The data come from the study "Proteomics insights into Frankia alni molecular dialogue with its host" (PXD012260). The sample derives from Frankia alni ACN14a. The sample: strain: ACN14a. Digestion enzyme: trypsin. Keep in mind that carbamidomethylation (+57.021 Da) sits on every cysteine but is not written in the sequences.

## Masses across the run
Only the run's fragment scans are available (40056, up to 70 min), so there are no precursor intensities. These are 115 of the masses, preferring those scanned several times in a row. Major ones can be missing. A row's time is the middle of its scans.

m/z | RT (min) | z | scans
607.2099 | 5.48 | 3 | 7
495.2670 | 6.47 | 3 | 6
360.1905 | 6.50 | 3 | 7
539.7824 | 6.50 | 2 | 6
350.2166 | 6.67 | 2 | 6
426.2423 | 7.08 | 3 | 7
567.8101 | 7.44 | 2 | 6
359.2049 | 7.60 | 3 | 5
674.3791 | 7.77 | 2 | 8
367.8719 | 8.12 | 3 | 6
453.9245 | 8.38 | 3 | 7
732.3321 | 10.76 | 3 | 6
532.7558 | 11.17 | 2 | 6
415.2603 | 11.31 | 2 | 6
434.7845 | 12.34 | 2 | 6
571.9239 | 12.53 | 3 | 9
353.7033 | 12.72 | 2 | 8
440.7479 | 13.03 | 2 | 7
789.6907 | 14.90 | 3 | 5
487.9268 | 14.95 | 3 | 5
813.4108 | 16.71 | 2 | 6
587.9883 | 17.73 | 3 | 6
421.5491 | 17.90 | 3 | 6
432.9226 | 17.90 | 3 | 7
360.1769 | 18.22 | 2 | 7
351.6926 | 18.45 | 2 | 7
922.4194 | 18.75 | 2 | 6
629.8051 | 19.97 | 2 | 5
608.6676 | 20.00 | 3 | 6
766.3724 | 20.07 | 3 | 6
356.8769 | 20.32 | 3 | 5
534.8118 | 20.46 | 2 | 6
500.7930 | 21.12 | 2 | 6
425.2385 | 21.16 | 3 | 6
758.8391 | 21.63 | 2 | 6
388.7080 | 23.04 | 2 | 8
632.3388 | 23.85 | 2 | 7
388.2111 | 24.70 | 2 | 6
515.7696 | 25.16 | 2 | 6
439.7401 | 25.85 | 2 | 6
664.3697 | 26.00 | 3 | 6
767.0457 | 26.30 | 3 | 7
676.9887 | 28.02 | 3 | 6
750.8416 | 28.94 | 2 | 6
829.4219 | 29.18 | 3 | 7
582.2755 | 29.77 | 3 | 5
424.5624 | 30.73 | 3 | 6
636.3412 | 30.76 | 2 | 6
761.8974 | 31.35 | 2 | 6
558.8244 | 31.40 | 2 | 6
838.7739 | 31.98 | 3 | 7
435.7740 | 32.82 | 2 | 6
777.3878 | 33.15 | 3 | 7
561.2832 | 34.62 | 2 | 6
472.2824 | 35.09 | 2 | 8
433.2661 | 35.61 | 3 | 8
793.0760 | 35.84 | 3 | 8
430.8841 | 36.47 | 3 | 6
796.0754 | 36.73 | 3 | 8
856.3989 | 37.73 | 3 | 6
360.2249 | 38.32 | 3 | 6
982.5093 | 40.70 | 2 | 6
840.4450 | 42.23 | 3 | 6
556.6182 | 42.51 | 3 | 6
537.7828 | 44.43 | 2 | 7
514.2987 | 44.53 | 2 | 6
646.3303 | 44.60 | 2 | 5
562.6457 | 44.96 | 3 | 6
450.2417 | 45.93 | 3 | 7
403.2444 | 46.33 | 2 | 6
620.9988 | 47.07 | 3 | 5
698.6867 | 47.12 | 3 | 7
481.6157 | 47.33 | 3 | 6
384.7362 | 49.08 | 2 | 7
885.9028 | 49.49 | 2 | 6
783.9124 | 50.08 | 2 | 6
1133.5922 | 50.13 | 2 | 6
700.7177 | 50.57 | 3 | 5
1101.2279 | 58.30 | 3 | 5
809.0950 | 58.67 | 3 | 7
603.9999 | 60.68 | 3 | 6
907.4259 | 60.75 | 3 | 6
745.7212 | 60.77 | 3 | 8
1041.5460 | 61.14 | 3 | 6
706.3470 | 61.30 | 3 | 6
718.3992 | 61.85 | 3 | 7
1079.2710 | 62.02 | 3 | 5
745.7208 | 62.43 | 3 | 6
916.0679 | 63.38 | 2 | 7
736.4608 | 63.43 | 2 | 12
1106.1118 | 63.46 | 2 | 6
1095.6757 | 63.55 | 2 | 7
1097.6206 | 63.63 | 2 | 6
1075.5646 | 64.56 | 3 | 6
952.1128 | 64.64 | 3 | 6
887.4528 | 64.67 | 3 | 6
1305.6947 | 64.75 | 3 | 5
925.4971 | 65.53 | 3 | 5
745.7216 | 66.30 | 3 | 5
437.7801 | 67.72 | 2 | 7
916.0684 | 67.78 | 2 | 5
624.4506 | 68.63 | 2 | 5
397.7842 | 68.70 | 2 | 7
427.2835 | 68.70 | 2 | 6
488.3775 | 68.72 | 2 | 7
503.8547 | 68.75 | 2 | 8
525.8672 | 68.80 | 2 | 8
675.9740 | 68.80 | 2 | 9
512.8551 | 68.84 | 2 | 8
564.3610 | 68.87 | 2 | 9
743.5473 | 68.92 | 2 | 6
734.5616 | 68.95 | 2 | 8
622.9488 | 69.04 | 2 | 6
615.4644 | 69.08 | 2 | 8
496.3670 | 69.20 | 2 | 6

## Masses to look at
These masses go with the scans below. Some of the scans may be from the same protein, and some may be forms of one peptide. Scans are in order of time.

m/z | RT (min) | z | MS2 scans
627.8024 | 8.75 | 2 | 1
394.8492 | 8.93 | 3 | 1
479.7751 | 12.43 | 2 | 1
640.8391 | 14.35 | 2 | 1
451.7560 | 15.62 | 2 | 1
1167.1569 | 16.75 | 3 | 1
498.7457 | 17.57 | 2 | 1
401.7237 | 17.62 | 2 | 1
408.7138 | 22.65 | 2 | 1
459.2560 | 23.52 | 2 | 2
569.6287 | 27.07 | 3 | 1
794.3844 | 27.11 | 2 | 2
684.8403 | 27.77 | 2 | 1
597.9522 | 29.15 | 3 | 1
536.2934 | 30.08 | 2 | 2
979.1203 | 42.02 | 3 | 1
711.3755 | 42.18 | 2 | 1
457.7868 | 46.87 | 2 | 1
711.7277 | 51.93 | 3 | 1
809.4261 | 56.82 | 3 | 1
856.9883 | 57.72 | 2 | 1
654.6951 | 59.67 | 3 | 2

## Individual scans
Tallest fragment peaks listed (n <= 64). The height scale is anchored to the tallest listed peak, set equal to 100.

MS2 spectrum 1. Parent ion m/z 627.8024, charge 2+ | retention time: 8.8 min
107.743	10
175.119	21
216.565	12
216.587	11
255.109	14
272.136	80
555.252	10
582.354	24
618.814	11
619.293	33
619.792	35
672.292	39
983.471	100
Fragment ions: 175.119 = y(1), 983.471 = y(9), 272.136 = b(2), 555.252 = b(5), 255.109 = b(2)-NH3, 619.293 = precursor-NH3++, 619.792 = precursor-NH3++ isotope
Proposed peptides:
- RDPGEYPHGAR [0.90]

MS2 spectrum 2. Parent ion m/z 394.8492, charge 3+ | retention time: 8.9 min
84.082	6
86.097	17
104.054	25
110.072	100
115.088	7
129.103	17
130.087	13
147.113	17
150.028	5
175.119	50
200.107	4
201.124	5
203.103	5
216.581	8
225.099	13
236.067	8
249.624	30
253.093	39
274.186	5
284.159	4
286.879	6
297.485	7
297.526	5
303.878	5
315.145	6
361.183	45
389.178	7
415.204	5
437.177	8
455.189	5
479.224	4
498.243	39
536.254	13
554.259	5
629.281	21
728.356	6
Fragment ions: 175.119 = y(1), 361.183 = y(3), 498.243 = y(4), 249.624 = y(4)++, 629.281 = y(5), 315.145 = y(5)++, 728.356 = y(6), 415.204 = y(7)++, 253.093 = b(2), 455.189 = b(4), 554.259 = b(5), 437.177 = b(4)-H2O, 225.099 = a(2), 389.178 = precursor-NH3+++, 201.124 = int. TV, 203.103 = int. TT, 104.054 = Imm-M, 110.072 = Imm-H
Proposed peptides:
- DHTTVMHADR [0.99]

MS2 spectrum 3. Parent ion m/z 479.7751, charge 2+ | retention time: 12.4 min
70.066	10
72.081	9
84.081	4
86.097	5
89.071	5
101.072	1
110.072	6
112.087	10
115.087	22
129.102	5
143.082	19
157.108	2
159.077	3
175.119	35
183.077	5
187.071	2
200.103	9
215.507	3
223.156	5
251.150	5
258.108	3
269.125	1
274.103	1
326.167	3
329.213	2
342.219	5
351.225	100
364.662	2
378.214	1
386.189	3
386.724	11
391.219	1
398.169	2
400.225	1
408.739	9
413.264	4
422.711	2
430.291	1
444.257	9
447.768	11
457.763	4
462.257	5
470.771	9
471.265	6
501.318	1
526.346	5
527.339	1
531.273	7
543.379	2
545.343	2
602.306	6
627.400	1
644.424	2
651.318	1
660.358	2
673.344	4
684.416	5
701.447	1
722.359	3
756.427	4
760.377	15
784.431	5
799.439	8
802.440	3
Fragment ions: 175.119 = y(1), 430.291 = y(3), 543.379 = y(4), 644.424 = y(5), 701.447 = y(6), 351.225 = y(6)++, 408.739 = y(7)++, 444.257 = y(8)++, 143.082 = b(2), 258.108 = b(3), 784.431 = b(8), 157.108 = y(1)-H2O, 413.264 = y(3)-NH3, 526.346 = y(4)-NH3, 627.400 = y(5)-NH3, 684.416 = y(6)-NH3, 342.219 = y(6)-H2O++, 799.439 = y(7)-NH3, 400.225 = y(7)-NH3++, 398.169 = b(5)-H2O, 115.087 = a(2), 470.771 = precursor-H2O++, 471.265 = precursor-NH3++, 159.077 = int. GT, 187.071 = int. AD, 274.103 = int. DGT, 72.081 = Imm-V, 86.097 = Imm-L/I, 112.087 = Imm-R-NH3
Proposed peptides:
- AADGTLVRR [0.99]

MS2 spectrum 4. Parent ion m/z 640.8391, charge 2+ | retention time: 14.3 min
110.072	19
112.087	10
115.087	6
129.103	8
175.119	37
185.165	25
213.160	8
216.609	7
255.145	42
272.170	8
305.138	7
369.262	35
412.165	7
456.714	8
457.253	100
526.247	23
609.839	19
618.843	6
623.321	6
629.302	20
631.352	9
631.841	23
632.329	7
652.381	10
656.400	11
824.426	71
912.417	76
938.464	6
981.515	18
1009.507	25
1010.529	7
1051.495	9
Fragment ions: 175.119 = y(1), 272.170 = y(2), 457.253 = y(5), 629.302 = y(7), 912.417 = y(10), 456.714 = y(10)++, 213.160 = b(2), 369.262 = b(3), 652.381 = b(6), 824.426 = b(8), 938.464 = b(10), 1009.507 = b(11), 255.145 = y(2)-NH3, 1051.495 = y(11)-NH3, 526.247 = y(11)-NH3++, 185.165 = a(2), 981.515 = a(11), 631.841 = precursor-H2O++, 632.329 = precursor-NH3++, 112.087 = Imm-R-NH3
Proposed peptides:
- IVRPGEGDGGAPR [0.99]

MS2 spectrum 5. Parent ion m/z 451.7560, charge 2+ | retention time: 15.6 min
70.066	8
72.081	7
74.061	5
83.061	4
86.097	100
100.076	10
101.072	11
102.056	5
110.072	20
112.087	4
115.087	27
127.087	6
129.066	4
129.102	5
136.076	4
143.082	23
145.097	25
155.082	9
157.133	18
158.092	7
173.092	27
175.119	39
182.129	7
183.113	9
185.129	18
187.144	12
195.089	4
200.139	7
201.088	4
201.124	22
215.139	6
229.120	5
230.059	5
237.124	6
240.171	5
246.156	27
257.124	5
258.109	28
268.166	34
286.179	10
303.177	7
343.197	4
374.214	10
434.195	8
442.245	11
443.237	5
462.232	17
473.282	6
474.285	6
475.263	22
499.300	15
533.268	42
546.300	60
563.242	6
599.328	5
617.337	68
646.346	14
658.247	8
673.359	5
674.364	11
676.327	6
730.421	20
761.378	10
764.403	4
Fragment ions: 175.119 = y(1), 303.177 = y(2), 374.214 = y(3), 475.263 = y(4), 546.300 = y(5), 617.337 = y(6), 730.421 = y(7), 173.092 = b(2), 286.179 = b(3), 158.092 = y(1)-NH3, 599.328 = y(6)-H2O, 155.082 = b(2)-H2O, 268.166 = b(3)-H2O, 145.097 = a(2), 115.087 = int. AA-CO, 143.082 = int. AA, 157.133 = int. LA-CO, 185.129 = int. LA, 187.144 = int. TL-CO, 215.139 = int. TL, 74.061 = Imm-T, 86.097 = Imm-L/I, 101.072 = Imm-Q, 112.087 = Imm-R-NH3
Proposed peptides:
- ATLAATAQR [0.99]

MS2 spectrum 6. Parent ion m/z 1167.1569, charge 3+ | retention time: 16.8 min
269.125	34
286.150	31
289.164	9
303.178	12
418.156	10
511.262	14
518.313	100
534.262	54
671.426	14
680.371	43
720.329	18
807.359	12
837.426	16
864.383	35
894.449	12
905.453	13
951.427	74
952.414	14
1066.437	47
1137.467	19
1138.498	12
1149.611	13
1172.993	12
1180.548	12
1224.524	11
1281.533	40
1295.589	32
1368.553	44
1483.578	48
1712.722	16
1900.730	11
Fragment ions: no assignments
Proposed peptides: unassigned

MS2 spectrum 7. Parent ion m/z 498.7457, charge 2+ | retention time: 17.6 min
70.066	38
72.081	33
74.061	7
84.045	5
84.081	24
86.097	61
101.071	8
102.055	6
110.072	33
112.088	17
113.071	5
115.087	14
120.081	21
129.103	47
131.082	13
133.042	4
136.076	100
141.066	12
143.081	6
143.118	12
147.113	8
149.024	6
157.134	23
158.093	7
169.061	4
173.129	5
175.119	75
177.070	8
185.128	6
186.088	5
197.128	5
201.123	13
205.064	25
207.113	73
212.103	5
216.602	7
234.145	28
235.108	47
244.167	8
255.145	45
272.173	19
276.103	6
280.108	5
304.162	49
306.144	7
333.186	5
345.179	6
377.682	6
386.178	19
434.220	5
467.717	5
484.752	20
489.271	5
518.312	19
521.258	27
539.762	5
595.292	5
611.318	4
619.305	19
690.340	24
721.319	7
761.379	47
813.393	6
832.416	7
Fragment ions: 175.119 = y(1), 304.162 = y(2), 619.305 = y(5), 690.340 = y(6), 761.379 = y(7), 832.416 = y(8), 235.108 = b(2), 306.144 = b(3), 158.093 = y(1)-NH3, 207.113 = a(2), 115.087 = int. AA-CO, 143.081 = int. AA, 173.129 = int. TV-CO, 201.123 = int. TV, 72.081 = Imm-V, 74.061 = Imm-T, 84.045 = Imm-E-H2O, 102.055 = Imm-E, 112.088 = Imm-R-NH3, 136.076 = Imm-Y
Proposed peptides:
- YAAATVDER isolated at M+1 [0.99]

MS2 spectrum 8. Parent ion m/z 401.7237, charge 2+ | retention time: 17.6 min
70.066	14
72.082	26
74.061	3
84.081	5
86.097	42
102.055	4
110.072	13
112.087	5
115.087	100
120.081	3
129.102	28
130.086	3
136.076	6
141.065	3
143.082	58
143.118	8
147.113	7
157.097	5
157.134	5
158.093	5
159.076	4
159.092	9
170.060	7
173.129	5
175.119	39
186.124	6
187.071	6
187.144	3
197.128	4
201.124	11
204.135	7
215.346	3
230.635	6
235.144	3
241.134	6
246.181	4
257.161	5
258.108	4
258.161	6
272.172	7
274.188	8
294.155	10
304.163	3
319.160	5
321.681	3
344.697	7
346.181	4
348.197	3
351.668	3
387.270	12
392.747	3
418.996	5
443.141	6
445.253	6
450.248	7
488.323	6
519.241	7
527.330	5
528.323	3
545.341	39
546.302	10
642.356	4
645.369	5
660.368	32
Against scan 3, the neutral mass is about 156.10 Da lighter. The peaks in common include that scan's b(2), b(3) and y(1). Shifted by that mass: that scan's y(3) to 274.188 (y(2) here), y(4) to 387.270 (y(3) here), y(5) to 488.323 (y(4) here), y(6) to 545.341 (y(5) here).
Fragment ions: 175.119 = y(1), 274.188 = y(2), 387.270 = y(3), 488.323 = y(4), 545.341 = y(5), 660.368 = y(6), 143.082 = b(2), 258.108 = b(3), 158.093 = y(1)-NH3, 257.161 = y(2)-NH3, 527.330 = y(5)-H2O, 642.356 = y(6)-H2O, 321.681 = y(6)-H2O++, 115.087 = a(2), 141.065 = int. GT-H2O, 159.076 = int. GT, 187.071 = int. AD, 72.082 = Imm-V, 74.061 = Imm-T, 86.097 = Imm-L/I, 112.087 = Imm-R-NH3
Proposed peptides:
- AADGTLVR [0.99]

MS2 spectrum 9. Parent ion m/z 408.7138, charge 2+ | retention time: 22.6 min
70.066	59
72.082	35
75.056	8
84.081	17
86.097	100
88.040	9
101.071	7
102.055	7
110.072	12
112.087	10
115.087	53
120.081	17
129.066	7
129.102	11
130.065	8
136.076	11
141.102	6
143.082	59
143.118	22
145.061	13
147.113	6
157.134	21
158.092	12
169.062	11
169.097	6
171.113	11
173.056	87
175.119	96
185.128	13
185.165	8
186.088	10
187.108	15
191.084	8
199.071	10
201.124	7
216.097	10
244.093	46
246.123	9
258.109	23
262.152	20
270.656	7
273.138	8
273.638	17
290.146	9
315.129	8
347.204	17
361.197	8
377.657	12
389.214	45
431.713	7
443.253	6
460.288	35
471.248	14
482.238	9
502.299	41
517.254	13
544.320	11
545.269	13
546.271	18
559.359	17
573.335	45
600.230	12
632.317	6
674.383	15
Fragment ions: 175.119 = y(1), 290.146 = y(2), 389.214 = y(3), 502.299 = y(4), 573.335 = y(5), 173.056 = b(2), 244.093 = b(3), 315.129 = b(4), 158.092 = y(1)-NH3, 88.040 = a(1), 145.061 = a(2), 216.097 = a(3), 101.071 = int. GA-CO, 129.066 = int. GA, 157.134 = int. AL-CO, 185.128 = int. AL, 72.082 = Imm-V, 86.097 = Imm-L/I, 112.087 = Imm-R-NH3
Proposed peptides:
- DGAALVDR [0.99]
Probably mixed in: AADVLTAR [z=2] - 143.082 = b(2), 258.109 = b(3), 347.204 = y(3), 460.288 = y(4), 559.359 = y(5), 674.383 = y(6)

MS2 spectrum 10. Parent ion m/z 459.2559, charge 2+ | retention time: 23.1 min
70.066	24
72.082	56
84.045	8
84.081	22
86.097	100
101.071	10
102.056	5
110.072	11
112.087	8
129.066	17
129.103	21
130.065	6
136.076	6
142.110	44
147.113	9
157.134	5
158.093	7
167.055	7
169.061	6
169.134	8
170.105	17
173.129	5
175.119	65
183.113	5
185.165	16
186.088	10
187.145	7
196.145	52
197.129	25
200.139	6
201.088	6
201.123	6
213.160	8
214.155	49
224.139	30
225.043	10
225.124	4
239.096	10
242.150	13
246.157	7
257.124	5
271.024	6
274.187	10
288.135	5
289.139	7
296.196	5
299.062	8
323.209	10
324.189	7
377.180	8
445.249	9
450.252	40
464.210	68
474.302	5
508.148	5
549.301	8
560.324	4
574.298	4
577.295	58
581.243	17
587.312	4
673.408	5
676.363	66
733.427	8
Fragment ions: 175.119 = y(1), 377.180 = y(3), 464.210 = y(4), 577.295 = y(5), 676.363 = y(6), 242.150 = b(2), 158.093 = y(1)-NH3, 224.139 = b(2)-H2O, 225.124 = b(2)-NH3, 323.209 = b(3)-H2O, 324.189 = b(3)-NH3, 101.071 = a(1), 214.155 = a(2), 450.252 = precursor-H2O++, 173.129 = int. IS-CO, 183.113 = int. IS-H2O, 185.165 = int. IV-CO, 201.123 = int. IS, 213.160 = int. IV, 72.082 = Imm-V, 84.045 = Imm-Q-NH3, 86.097 = Imm-L/I, 112.087 = Imm-R-NH3
Proposed peptides:
- QIVISSDR [0.99]

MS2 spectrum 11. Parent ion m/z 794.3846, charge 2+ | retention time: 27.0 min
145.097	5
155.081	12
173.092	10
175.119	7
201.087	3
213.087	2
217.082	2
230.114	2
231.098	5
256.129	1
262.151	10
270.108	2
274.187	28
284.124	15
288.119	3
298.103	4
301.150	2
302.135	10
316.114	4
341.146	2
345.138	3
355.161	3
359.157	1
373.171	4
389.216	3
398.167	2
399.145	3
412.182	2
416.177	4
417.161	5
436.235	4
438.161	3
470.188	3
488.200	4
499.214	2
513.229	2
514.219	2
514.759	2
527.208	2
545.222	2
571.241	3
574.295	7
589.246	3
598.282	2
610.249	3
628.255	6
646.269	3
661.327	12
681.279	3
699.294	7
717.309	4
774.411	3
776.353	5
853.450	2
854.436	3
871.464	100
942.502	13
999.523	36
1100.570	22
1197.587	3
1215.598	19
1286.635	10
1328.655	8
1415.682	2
Fragment ions: 175.119 = y(1), 274.187 = y(2), 389.216 = y(3), 574.295 = y(5), 661.327 = y(6), 774.411 = y(7), 871.464 = y(8), 436.235 = y(8)++, 942.502 = y(9), 999.523 = y(10), 1100.570 = y(11), 1215.598 = y(12), 1286.635 = y(13), 1415.682 = y(14), 173.092 = b(2), 302.135 = b(3), 373.171 = b(4), 488.200 = b(5), 589.246 = b(6), 646.269 = b(7), 717.309 = b(8), 853.450 = y(8)-H2O, 854.436 = y(8)-NH3, 1197.587 = y(12)-H2O, 155.081 = b(2)-H2O, 284.124 = b(3)-H2O, 355.161 = b(4)-H2O, 470.188 = b(5)-H2O, 571.241 = b(6)-H2O, 628.255 = b(7)-H2O, 699.294 = b(8)-H2O, 145.097 = a(2), 201.087 = int. EA, 213.087 = int. TE-H2O, 217.082 = int. DT, 230.114 = int. TGA, 231.098 = int. TE, 270.108 = int. ADT-H2O, 288.119 = int. ADT, 298.103 = int. EAD-H2O, 316.114 = int. EAD, 345.138 = int. ADTG, 417.161 = int. TEAD, 598.282 = int. PLSGQD
Proposed peptides:
- ATEADTGAPLSGQDVR [0.99]

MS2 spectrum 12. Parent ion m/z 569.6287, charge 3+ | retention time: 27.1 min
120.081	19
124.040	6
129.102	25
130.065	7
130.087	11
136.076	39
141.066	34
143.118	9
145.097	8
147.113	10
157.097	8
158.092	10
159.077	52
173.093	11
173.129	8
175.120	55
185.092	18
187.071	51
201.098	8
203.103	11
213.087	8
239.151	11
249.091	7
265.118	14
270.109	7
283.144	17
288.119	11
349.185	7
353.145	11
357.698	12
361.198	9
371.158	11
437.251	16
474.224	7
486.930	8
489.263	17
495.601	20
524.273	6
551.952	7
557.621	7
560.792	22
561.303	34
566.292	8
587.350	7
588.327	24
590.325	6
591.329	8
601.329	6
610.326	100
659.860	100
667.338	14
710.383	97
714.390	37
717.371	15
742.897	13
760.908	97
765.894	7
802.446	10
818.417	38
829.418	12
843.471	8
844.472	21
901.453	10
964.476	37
Fragment ions: 175.120 = y(1), 437.251 = y(3), 566.292 = y(4), 667.338 = y(5), 964.476 = y(8), 560.792 = y(9)++, 610.326 = y(10)++, 659.860 = y(11)++, 710.383 = y(12)++, 760.908 = y(13)++, 187.071 = b(2), 288.119 = b(3), 158.092 = y(1)-NH3, 474.224 = y(8)-NH3++, 270.109 = b(3)-H2O, 371.158 = b(4)-H2O, 159.077 = a(2), 185.092 = int. TT-H2O, 203.103 = int. TT, 136.076 = Imm-Y
Proposed peptides:
- GETTVVRPAETEVYR [0.99]

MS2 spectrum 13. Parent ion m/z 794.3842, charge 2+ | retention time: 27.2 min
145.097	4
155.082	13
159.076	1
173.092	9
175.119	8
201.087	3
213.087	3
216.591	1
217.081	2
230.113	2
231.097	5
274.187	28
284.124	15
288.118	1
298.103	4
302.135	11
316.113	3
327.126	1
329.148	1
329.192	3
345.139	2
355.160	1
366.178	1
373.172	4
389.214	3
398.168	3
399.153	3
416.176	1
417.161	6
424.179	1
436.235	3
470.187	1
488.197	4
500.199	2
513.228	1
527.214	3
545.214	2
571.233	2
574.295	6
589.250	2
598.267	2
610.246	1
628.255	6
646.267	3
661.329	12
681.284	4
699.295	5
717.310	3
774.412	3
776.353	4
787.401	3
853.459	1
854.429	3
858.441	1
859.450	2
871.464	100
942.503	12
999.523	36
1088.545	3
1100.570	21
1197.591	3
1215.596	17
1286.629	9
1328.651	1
Same precursor as scan 11 and at about the same time. Shared peaks include that scan's y(7), y(8), y(8)++, y(9), y(10), y(11), y(12) and y(13).
Fragment ions: 175.119 = y(1), 274.187 = y(2), 389.214 = y(3), 574.295 = y(5), 661.329 = y(6), 774.412 = y(7), 871.464 = y(8), 436.235 = y(8)++, 942.503 = y(9), 999.523 = y(10), 1100.570 = y(11), 1215.596 = y(12), 1286.629 = y(13), 173.092 = b(2), 302.135 = b(3), 373.172 = b(4), 488.197 = b(5), 589.250 = b(6), 646.267 = b(7), 717.310 = b(8), 853.459 = y(8)-H2O, 854.429 = y(8)-NH3, 1197.591 = y(12)-H2O, 155.082 = b(2)-H2O, 284.124 = b(3)-H2O, 355.160 = b(4)-H2O, 470.187 = b(5)-H2O, 571.233 = b(6)-H2O, 628.255 = b(7)-H2O, 699.295 = b(8)-H2O, 145.097 = a(2), 159.076 = int. TG, 201.087 = int. EA, 213.087 = int. TE-H2O, 217.081 = int. DT, 230.113 = int. TGA, 231.097 = int. TE, 288.118 = int. ADT, 298.103 = int. EAD-H2O, 316.113 = int. EAD, 345.139 = int. ADTG, 417.161 = int. TEAD
Proposed peptides:
- ATEADTGAPLSGQDVR [0.99]

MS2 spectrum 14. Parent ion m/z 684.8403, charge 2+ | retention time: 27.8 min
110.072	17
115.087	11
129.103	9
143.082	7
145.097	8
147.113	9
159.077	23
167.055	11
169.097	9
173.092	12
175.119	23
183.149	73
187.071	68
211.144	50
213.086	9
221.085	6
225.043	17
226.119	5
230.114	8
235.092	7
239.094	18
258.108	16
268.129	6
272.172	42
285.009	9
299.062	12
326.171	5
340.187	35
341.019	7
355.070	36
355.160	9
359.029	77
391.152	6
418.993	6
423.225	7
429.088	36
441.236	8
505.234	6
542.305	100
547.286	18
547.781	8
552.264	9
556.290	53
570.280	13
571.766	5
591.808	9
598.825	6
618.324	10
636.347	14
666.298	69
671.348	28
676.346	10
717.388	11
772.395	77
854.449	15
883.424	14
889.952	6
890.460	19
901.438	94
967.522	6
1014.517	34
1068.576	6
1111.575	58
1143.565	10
Fragment ions: 175.119 = y(1), 542.305 = y(5), 671.348 = y(6), 772.395 = y(7), 901.438 = y(8), 1014.517 = y(9), 1111.575 = y(10), 556.290 = y(10)++, 591.808 = y(11)++, 187.071 = b(2), 258.108 = b(3), 355.160 = b(4), 883.424 = y(8)-H2O, 547.286 = y(10)-H2O++, 547.781 = y(10)-NH3++, 618.324 = y(12)-H2O++, 159.077 = a(2), 230.114 = a(3), 115.087 = int. AA-CO, 143.082 = int. AA, 169.097 = int. AP, 183.149 = int. PL-CO, 211.144 = int. PL, 340.187 = int. PLE, 441.236 = int. PLET, 570.280 = int. PLETE
Proposed peptides:
- DAAPLETEPAQAR [0.99]

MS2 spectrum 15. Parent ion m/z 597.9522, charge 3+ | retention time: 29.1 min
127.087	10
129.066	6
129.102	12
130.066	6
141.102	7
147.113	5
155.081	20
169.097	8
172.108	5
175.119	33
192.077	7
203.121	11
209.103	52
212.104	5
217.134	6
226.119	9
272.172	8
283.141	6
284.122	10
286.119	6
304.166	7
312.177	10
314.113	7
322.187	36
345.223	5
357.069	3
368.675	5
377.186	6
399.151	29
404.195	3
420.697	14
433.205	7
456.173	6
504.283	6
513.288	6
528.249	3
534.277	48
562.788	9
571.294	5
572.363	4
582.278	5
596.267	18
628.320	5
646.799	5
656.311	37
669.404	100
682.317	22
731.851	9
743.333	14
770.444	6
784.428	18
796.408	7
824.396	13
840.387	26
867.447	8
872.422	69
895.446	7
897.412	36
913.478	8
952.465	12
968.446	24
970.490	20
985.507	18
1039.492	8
Fragment ions: 175.119 = y(1), 304.166 = y(2), 433.205 = y(3), 596.267 = y(4), 743.333 = y(5), 840.387 = y(6), 420.697 = y(6)++, 897.412 = y(7), 968.446 = y(8), 1039.492 = y(9), 528.249 = b(5), 656.311 = b(7), 377.186 = b(8)++, 824.396 = b(9), 895.446 = b(10), 952.465 = b(11), 368.675 = b(8)-NH3++, 404.195 = b(9)-NH3++, 628.320 = a(7), 796.408 = a(9), 867.447 = a(10)
Proposed peptides:
- GRDQAAGPAAGPFYEER [0.99]
Probably mixed in: AGPGEDPGAVGLR [z=2] - 129.066 = b(2), 226.119 = b(3), 283.141 = b(4), 345.223 = y(3), 669.404 = y(7), 784.428 = y(8), 913.478 = y(9), 970.490 = y(10)

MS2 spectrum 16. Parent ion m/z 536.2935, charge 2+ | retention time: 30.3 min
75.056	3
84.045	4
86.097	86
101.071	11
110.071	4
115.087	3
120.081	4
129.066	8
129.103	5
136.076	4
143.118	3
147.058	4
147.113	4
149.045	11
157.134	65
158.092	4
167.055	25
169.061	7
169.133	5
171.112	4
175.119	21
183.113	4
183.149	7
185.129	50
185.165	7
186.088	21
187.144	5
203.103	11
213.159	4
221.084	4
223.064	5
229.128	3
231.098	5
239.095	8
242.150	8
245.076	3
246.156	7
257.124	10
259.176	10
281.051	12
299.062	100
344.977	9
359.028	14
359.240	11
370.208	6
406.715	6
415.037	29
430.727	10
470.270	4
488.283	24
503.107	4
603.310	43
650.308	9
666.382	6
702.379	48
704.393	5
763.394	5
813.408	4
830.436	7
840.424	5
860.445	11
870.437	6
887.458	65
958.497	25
Fragment ions: 175.119 = y(1), 246.156 = y(2), 359.240 = y(3), 488.283 = y(4), 603.310 = y(5), 702.379 = y(6), 830.436 = y(7), 887.458 = y(8), 958.497 = y(9), 185.129 = b(2), 242.150 = b(3), 370.208 = b(4), 158.092 = y(1)-NH3, 229.128 = y(2)-NH3, 470.270 = y(4)-H2O, 813.408 = y(7)-NH3, 406.715 = y(7)-H2O++, 870.437 = y(8)-NH3, 157.134 = a(2), 129.066 = int. AG, 186.088 = int. GQ, 245.076 = int. DE, 257.124 = int. AGQ, 84.045 = Imm-E-H2O, 86.097 = Imm-L/I, 101.071 = Imm-Q
Proposed peptides:
- LAGQVDELAR [0.99]

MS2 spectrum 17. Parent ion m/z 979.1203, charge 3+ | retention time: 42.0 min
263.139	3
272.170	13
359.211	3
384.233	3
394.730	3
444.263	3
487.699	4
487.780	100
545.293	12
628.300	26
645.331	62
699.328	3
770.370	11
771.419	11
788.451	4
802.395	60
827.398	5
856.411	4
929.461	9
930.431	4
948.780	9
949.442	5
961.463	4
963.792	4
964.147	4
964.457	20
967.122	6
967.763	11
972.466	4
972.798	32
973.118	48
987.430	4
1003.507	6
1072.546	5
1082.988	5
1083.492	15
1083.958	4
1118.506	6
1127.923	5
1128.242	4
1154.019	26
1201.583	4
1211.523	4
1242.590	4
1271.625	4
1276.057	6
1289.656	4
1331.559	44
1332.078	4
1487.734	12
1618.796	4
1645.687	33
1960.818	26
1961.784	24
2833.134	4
Fragment ions: 272.170 = y(2), 359.211 = y(6)++, 788.451 = y(7), 394.730 = y(7)++, 444.263 = y(8)++, 487.780 = y(9)++, 545.293 = y(10)++, 1289.656 = y(12), 645.331 = y(12)++, 802.395 = y(15)++, 1082.988 = y(20)++, 1118.506 = y(21)++, 1154.019 = y(22)++, 1211.523 = y(23)++, 1276.057 = y(24)++, 384.233 = b(4), 628.300 = b(6), 699.328 = b(7), 770.370 = b(8), 827.398 = b(9), 987.430 = b(10), 1331.559 = b(13), 1645.687 = b(16), 1960.818 = b(19), 1332.078 = b(26)++, 771.419 = y(7)-NH3, 1072.546 = y(10)-NH3, 1201.583 = y(11)-NH3, 1271.625 = y(12)-H2O, 973.118 = precursor-NH3+++, 1083.492 = y(20)++ isotope
Proposed peptides:
- GAVREDAAGCTQDAQDAEDSVAAAFRPR isolated at M+1 [0.99]

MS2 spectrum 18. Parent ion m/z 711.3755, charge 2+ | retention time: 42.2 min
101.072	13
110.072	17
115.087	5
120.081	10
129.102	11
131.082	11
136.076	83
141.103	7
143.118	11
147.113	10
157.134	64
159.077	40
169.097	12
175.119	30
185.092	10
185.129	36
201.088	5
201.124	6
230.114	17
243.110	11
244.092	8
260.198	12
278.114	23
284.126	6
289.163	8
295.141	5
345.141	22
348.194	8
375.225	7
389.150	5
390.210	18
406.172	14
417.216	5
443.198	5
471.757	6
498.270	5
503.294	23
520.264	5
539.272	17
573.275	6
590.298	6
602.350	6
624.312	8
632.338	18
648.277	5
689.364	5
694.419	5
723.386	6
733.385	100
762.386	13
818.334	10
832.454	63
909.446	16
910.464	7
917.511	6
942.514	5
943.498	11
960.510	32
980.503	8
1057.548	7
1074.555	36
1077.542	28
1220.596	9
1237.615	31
Fragment ions: 175.119 = y(1), 289.163 = y(2), 390.210 = y(3), 503.294 = y(4), 632.338 = y(5), 733.385 = y(6), 832.454 = y(7), 960.510 = y(8), 1074.555 = y(9), 1237.615 = y(10), 185.129 = b(2), 348.194 = b(3), 590.298 = b(5), 689.364 = b(6), 471.757 = y(8)-H2O++, 1220.596 = y(10)-NH3, 157.134 = a(2), 201.124 = int. VT, 243.110 = int. NQ, 278.114 = int. YN, 406.172 = int. YNQ, 101.072 = Imm-Q, 136.076 = Imm-Y
Proposed peptides:
- AIYNQVTELTNR [0.99]

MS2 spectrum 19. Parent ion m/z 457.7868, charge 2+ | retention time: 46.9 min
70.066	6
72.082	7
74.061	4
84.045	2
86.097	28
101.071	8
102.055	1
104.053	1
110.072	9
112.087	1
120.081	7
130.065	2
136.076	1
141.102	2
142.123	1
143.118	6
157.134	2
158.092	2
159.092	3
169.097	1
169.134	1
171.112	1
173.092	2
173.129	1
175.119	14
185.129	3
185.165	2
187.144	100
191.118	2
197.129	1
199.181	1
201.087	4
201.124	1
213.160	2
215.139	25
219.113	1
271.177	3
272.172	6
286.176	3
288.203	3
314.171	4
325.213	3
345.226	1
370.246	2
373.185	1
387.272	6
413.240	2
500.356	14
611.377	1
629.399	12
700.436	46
Fragment ions: 175.119 = y(1), 288.203 = y(2), 387.272 = y(3), 500.356 = y(4), 629.399 = y(5), 700.436 = y(6), 215.139 = b(2), 286.176 = b(3), 158.092 = y(1)-NH3, 271.177 = y(2)-NH3, 370.246 = y(3)-NH3, 197.129 = b(2)-H2O, 74.061 = a(1), 187.144 = a(2), 157.134 = int. LA-CO, 173.092 = int. AE-CO, 185.129 = int. LA, 185.165 = int. IV-CO, 201.087 = int. AE, 213.160 = int. IV, 314.171 = int. LAE, 413.240 = int. AEIV, 72.082 = Imm-V, 84.045 = Imm-E-H2O, 86.097 = Imm-L/I, 102.055 = Imm-E, 112.087 = Imm-R-NH3
Proposed peptides:
- TLAEIVLR [0.99]

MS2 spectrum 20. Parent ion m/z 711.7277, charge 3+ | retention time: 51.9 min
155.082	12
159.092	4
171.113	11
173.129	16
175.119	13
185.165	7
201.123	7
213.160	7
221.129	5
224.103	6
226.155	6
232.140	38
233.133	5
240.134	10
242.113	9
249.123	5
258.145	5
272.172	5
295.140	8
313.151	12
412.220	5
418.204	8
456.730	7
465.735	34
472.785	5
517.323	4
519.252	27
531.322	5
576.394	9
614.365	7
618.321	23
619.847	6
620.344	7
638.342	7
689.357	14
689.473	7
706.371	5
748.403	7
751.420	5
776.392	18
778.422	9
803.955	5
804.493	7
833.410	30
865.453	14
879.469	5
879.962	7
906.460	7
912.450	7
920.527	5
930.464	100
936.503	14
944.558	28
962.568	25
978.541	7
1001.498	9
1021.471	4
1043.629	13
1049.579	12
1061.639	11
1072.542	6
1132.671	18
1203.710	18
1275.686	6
Fragment ions: 175.119 = y(1), 232.140 = y(2), 418.204 = y(4), 519.252 = y(5), 618.321 = y(6), 689.357 = y(7), 776.392 = y(8), 833.410 = y(9), 930.464 = y(10), 465.735 = y(10)++, 1001.498 = y(11), 1072.542 = y(12), 213.160 = b(2), 576.394 = b(5), 689.473 = b(6), 804.493 = b(7), 962.568 = b(9), 1061.639 = b(10), 531.322 = b(10)++, 1132.671 = b(11), 1203.710 = b(12), 912.450 = y(10)-H2O, 456.730 = y(10)-H2O++, 944.558 = b(9)-H2O, 472.785 = b(9)-H2O++, 1043.629 = b(10)-H2O, 185.165 = a(2), 155.082 = int. PG, 171.113 = int. VA, 173.129 = int. TV-CO, 201.123 = int. TV, 224.103 = int. PGS-H2O, 240.134 = int. AAP, 242.113 = int. PGS, 258.145 = int. GTV, 313.151 = int. APGS, 412.220 = int. PGSAV
Proposed peptides:
- LVLLHLDGTVAAPGSAVTADGR [0.99]

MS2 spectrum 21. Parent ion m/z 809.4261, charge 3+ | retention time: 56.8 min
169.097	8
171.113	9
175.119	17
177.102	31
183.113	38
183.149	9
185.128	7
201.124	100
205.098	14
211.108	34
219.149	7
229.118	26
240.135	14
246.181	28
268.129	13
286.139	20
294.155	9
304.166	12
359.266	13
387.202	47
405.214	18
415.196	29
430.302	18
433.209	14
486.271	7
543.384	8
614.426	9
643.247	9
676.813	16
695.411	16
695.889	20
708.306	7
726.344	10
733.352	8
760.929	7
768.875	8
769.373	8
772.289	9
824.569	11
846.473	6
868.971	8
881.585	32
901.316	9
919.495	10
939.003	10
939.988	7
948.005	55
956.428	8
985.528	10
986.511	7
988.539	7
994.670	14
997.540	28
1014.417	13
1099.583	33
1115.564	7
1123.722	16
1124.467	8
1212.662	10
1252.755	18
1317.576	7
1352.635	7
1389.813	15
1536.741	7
Fragment ions: 246.181 = y(2), 359.266 = y(3), 430.302 = y(4), 543.384 = y(5), 614.426 = y(6), 824.569 = y(8), 881.585 = y(9), 994.670 = y(10), 1123.722 = y(11), 1252.755 = y(12), 1389.813 = y(13), 695.411 = y(13)++, 760.929 = y(14)++, 868.971 = y(16)++, 919.495 = y(17)++, 948.005 = y(18)++, 997.540 = y(19)++, 1099.583 = y(21)++, 229.118 = b(2), 286.139 = b(3), 433.209 = b(4), 939.003 = y(18)-H2O++, 988.539 = y(19)-H2O++, 211.108 = b(2)-H2O, 268.129 = b(3)-H2O, 415.196 = b(4)-H2O, 201.124 = a(2), 405.214 = a(4), 171.113 = int. LG, 177.102 = int. GF-CO, 185.128 = int. IA, 205.098 = int. GF, 304.166 = int. VGF
Proposed peptides:
- EVGFVGTSEMHEELGPIALAIVK [0.99]

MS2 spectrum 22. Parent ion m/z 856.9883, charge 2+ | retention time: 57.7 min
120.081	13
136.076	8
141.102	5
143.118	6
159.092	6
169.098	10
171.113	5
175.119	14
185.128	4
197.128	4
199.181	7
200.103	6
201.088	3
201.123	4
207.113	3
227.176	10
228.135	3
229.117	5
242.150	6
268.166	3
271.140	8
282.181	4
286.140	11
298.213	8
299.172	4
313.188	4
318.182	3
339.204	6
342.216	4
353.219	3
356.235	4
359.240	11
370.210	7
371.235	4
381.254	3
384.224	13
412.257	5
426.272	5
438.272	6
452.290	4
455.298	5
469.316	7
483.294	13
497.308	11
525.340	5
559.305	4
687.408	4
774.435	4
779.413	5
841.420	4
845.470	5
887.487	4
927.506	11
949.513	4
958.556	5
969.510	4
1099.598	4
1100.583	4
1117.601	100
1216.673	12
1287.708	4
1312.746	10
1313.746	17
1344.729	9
Fragment ions: 175.119 = y(1), 359.240 = y(3), 779.413 = y(7), 949.513 = y(9), 1117.601 = y(11), 559.305 = y(11)++, 1216.673 = y(12), 1287.708 = y(13), 1344.729 = y(14), 227.176 = b(2), 298.213 = b(3), 426.272 = b(5), 497.308 = b(6), 342.216 = y(3)-NH3, 1099.598 = y(11)-H2O, 1100.583 = y(11)-NH3, 199.181 = a(2), 469.316 = a(6), 141.102 = int. PA-CO, 143.118 = int. AV-CO, 169.098 = int. PA, 171.113 = int. AV, 185.128 = int. LA, 197.128 = int. VP, 200.103 = int. AAG, 201.123 = int. LS, 228.135 = int. GAV, 242.150 = int. AGL, 268.166 = int. AVP, 271.140 = int. AAGA, 299.172 = int. AGAV, 313.188 = int. LAAG, 339.204 = int. AVPA, 120.081 = Imm-F
Proposed peptides:
- LLAAGAVPAGLSAFDALR [0.99]

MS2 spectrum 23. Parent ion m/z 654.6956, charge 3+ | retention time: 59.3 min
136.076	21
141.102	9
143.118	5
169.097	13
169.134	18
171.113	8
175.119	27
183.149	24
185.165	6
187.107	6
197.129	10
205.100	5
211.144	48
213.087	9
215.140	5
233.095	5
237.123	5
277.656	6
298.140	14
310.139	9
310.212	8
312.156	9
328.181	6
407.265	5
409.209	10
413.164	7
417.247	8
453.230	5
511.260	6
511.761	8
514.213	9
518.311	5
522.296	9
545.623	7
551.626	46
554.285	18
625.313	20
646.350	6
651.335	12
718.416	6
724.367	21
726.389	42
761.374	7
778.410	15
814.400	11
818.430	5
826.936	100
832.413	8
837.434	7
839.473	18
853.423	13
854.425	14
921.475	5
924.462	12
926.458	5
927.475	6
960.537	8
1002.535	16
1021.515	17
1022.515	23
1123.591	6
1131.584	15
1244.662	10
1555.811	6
Fragment ions: 175.119 = y(1), 417.247 = y(3), 277.656 = y(4)++, 328.181 = y(5)++, 726.389 = y(6), 839.473 = y(7), 1002.535 = y(8), 1131.584 = y(9), 1244.662 = y(10), 1555.811 = y(13), 778.410 = y(13)++, 826.936 = y(14)++, 551.626 = y(14)+++, 211.144 = b(2), 310.212 = b(3), 407.265 = b(4), 718.416 = b(7), 960.537 = b(9), 818.430 = y(14)-NH3++, 183.149 = a(2), 169.134 = int. PV-CO, 197.129 = int. PV, 213.087 = int. PD, 310.139 = int. PPD, 312.156 = int. PDV, 409.209 = int. VPPD, 522.296 = int. PPDVL, 554.285 = int. PDVLE, 651.335 = int. PPDVLE, 136.076 = Imm-Y
Proposed peptides:
- LPVPPDVLEYIATHIER [0.99]

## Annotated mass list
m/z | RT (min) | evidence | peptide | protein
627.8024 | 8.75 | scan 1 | RDPGEYPHGAR | Molecular chaperone GrpE (Heat shock protein) (Q0RDF0)
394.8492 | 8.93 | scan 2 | DHTTVMHADR | dnaA
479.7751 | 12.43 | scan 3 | AADGTLVRR | Uncharacterized protein (Q0RS36)
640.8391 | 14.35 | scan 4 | IVRPGEGDGGAPR | dnaA
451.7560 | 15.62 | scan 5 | ATLAATAQR | Uncharacterized protein (Q0RS36)
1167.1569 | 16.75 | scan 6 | unknown | -
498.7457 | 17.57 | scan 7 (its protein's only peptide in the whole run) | YAAATVDER isolated at M+1 | Uncharacterized protein (Q0RKK5) (rests on one peptide)
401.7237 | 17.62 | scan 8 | AADGTLVR | Uncharacterized protein (Q0RS36)
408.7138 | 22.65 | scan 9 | DGAALVDR | Uncharacterized protein (Q0RS36)
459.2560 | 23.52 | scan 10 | QIVISSDR | dnaA
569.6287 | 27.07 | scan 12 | GETTVVRPAETEVYR | Molecular chaperone GrpE (Heat shock protein) (Q0RDF0)
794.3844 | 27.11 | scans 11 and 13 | ATEADTGAPLSGQDVR | NLP/P60 family protein (Putative secreted protein) (Partial match) (Q0RNH6)
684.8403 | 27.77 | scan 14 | DAAPLETEPAQAR | dnaA
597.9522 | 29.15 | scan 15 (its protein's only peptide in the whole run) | GRDQAAGPAAGPFYEER | Uncharacterized protein (Q0RKK5) (rests on one peptide)
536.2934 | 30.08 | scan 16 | LAGQVDELAR | Molecular chaperone GrpE (Heat shock protein) (Q0RDF0)
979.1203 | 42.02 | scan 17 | GAVREDAAGCTQDAQDAEDSVAAAFRPR isolated at M+1 | Molecular chaperone GrpE (Heat shock protein) (Q0RDF0)
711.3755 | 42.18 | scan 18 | AIYNQVTELTNR | dnaA
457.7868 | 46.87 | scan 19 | TLAEIVLR | dnaA
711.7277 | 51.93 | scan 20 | LVLLHLDGTVAAPGSAVTADGR | Uncharacterized protein (Q0RS36)
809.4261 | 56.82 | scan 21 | EVGFVGTSEMHEELGPIALAIVK | Uncharacterized protein (Q0RS36)
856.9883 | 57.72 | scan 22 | LLAAGAVPAGLSAFDALR | Uncharacterized protein (Q0RS36)
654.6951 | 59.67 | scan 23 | LPVPPDVLEYIATHIER | dnaA

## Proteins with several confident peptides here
- Scans 1, 12, 16 and 17: 4 peptides of Molecular chaperone GrpE (Heat shock protein) (FRAAL5894, Q0RDF0). These scans cover residues 491-501, 744-771, 800-809 and 924-938 of its 940 residues.
- Scans 2, 4, 10, 14, 18, 19 and 23: 7 peptides of Chromosomal replication initiator protein DnaA (dnaA, Q0RUQ4). These scans cover residues 115-127, 180-192, 324-331, 376-392, 418-425, 495-504 and 515-526 of its 534 residues.
- Scans 3, 5, 8, 9, 20, 21 and 22: 7 peptides of Uncharacterized protein (FRAAL0963, Q0RS36). These scans cover residues 26-33, 172-180, 192-218 and 272-316 of its 363 residues.
- Scans 7 and 15: 2 peptides of Uncharacterized protein (FRAAL3309, Q0RKK5). These scans cover residues 20-36 and 137-145 of its 486 residues.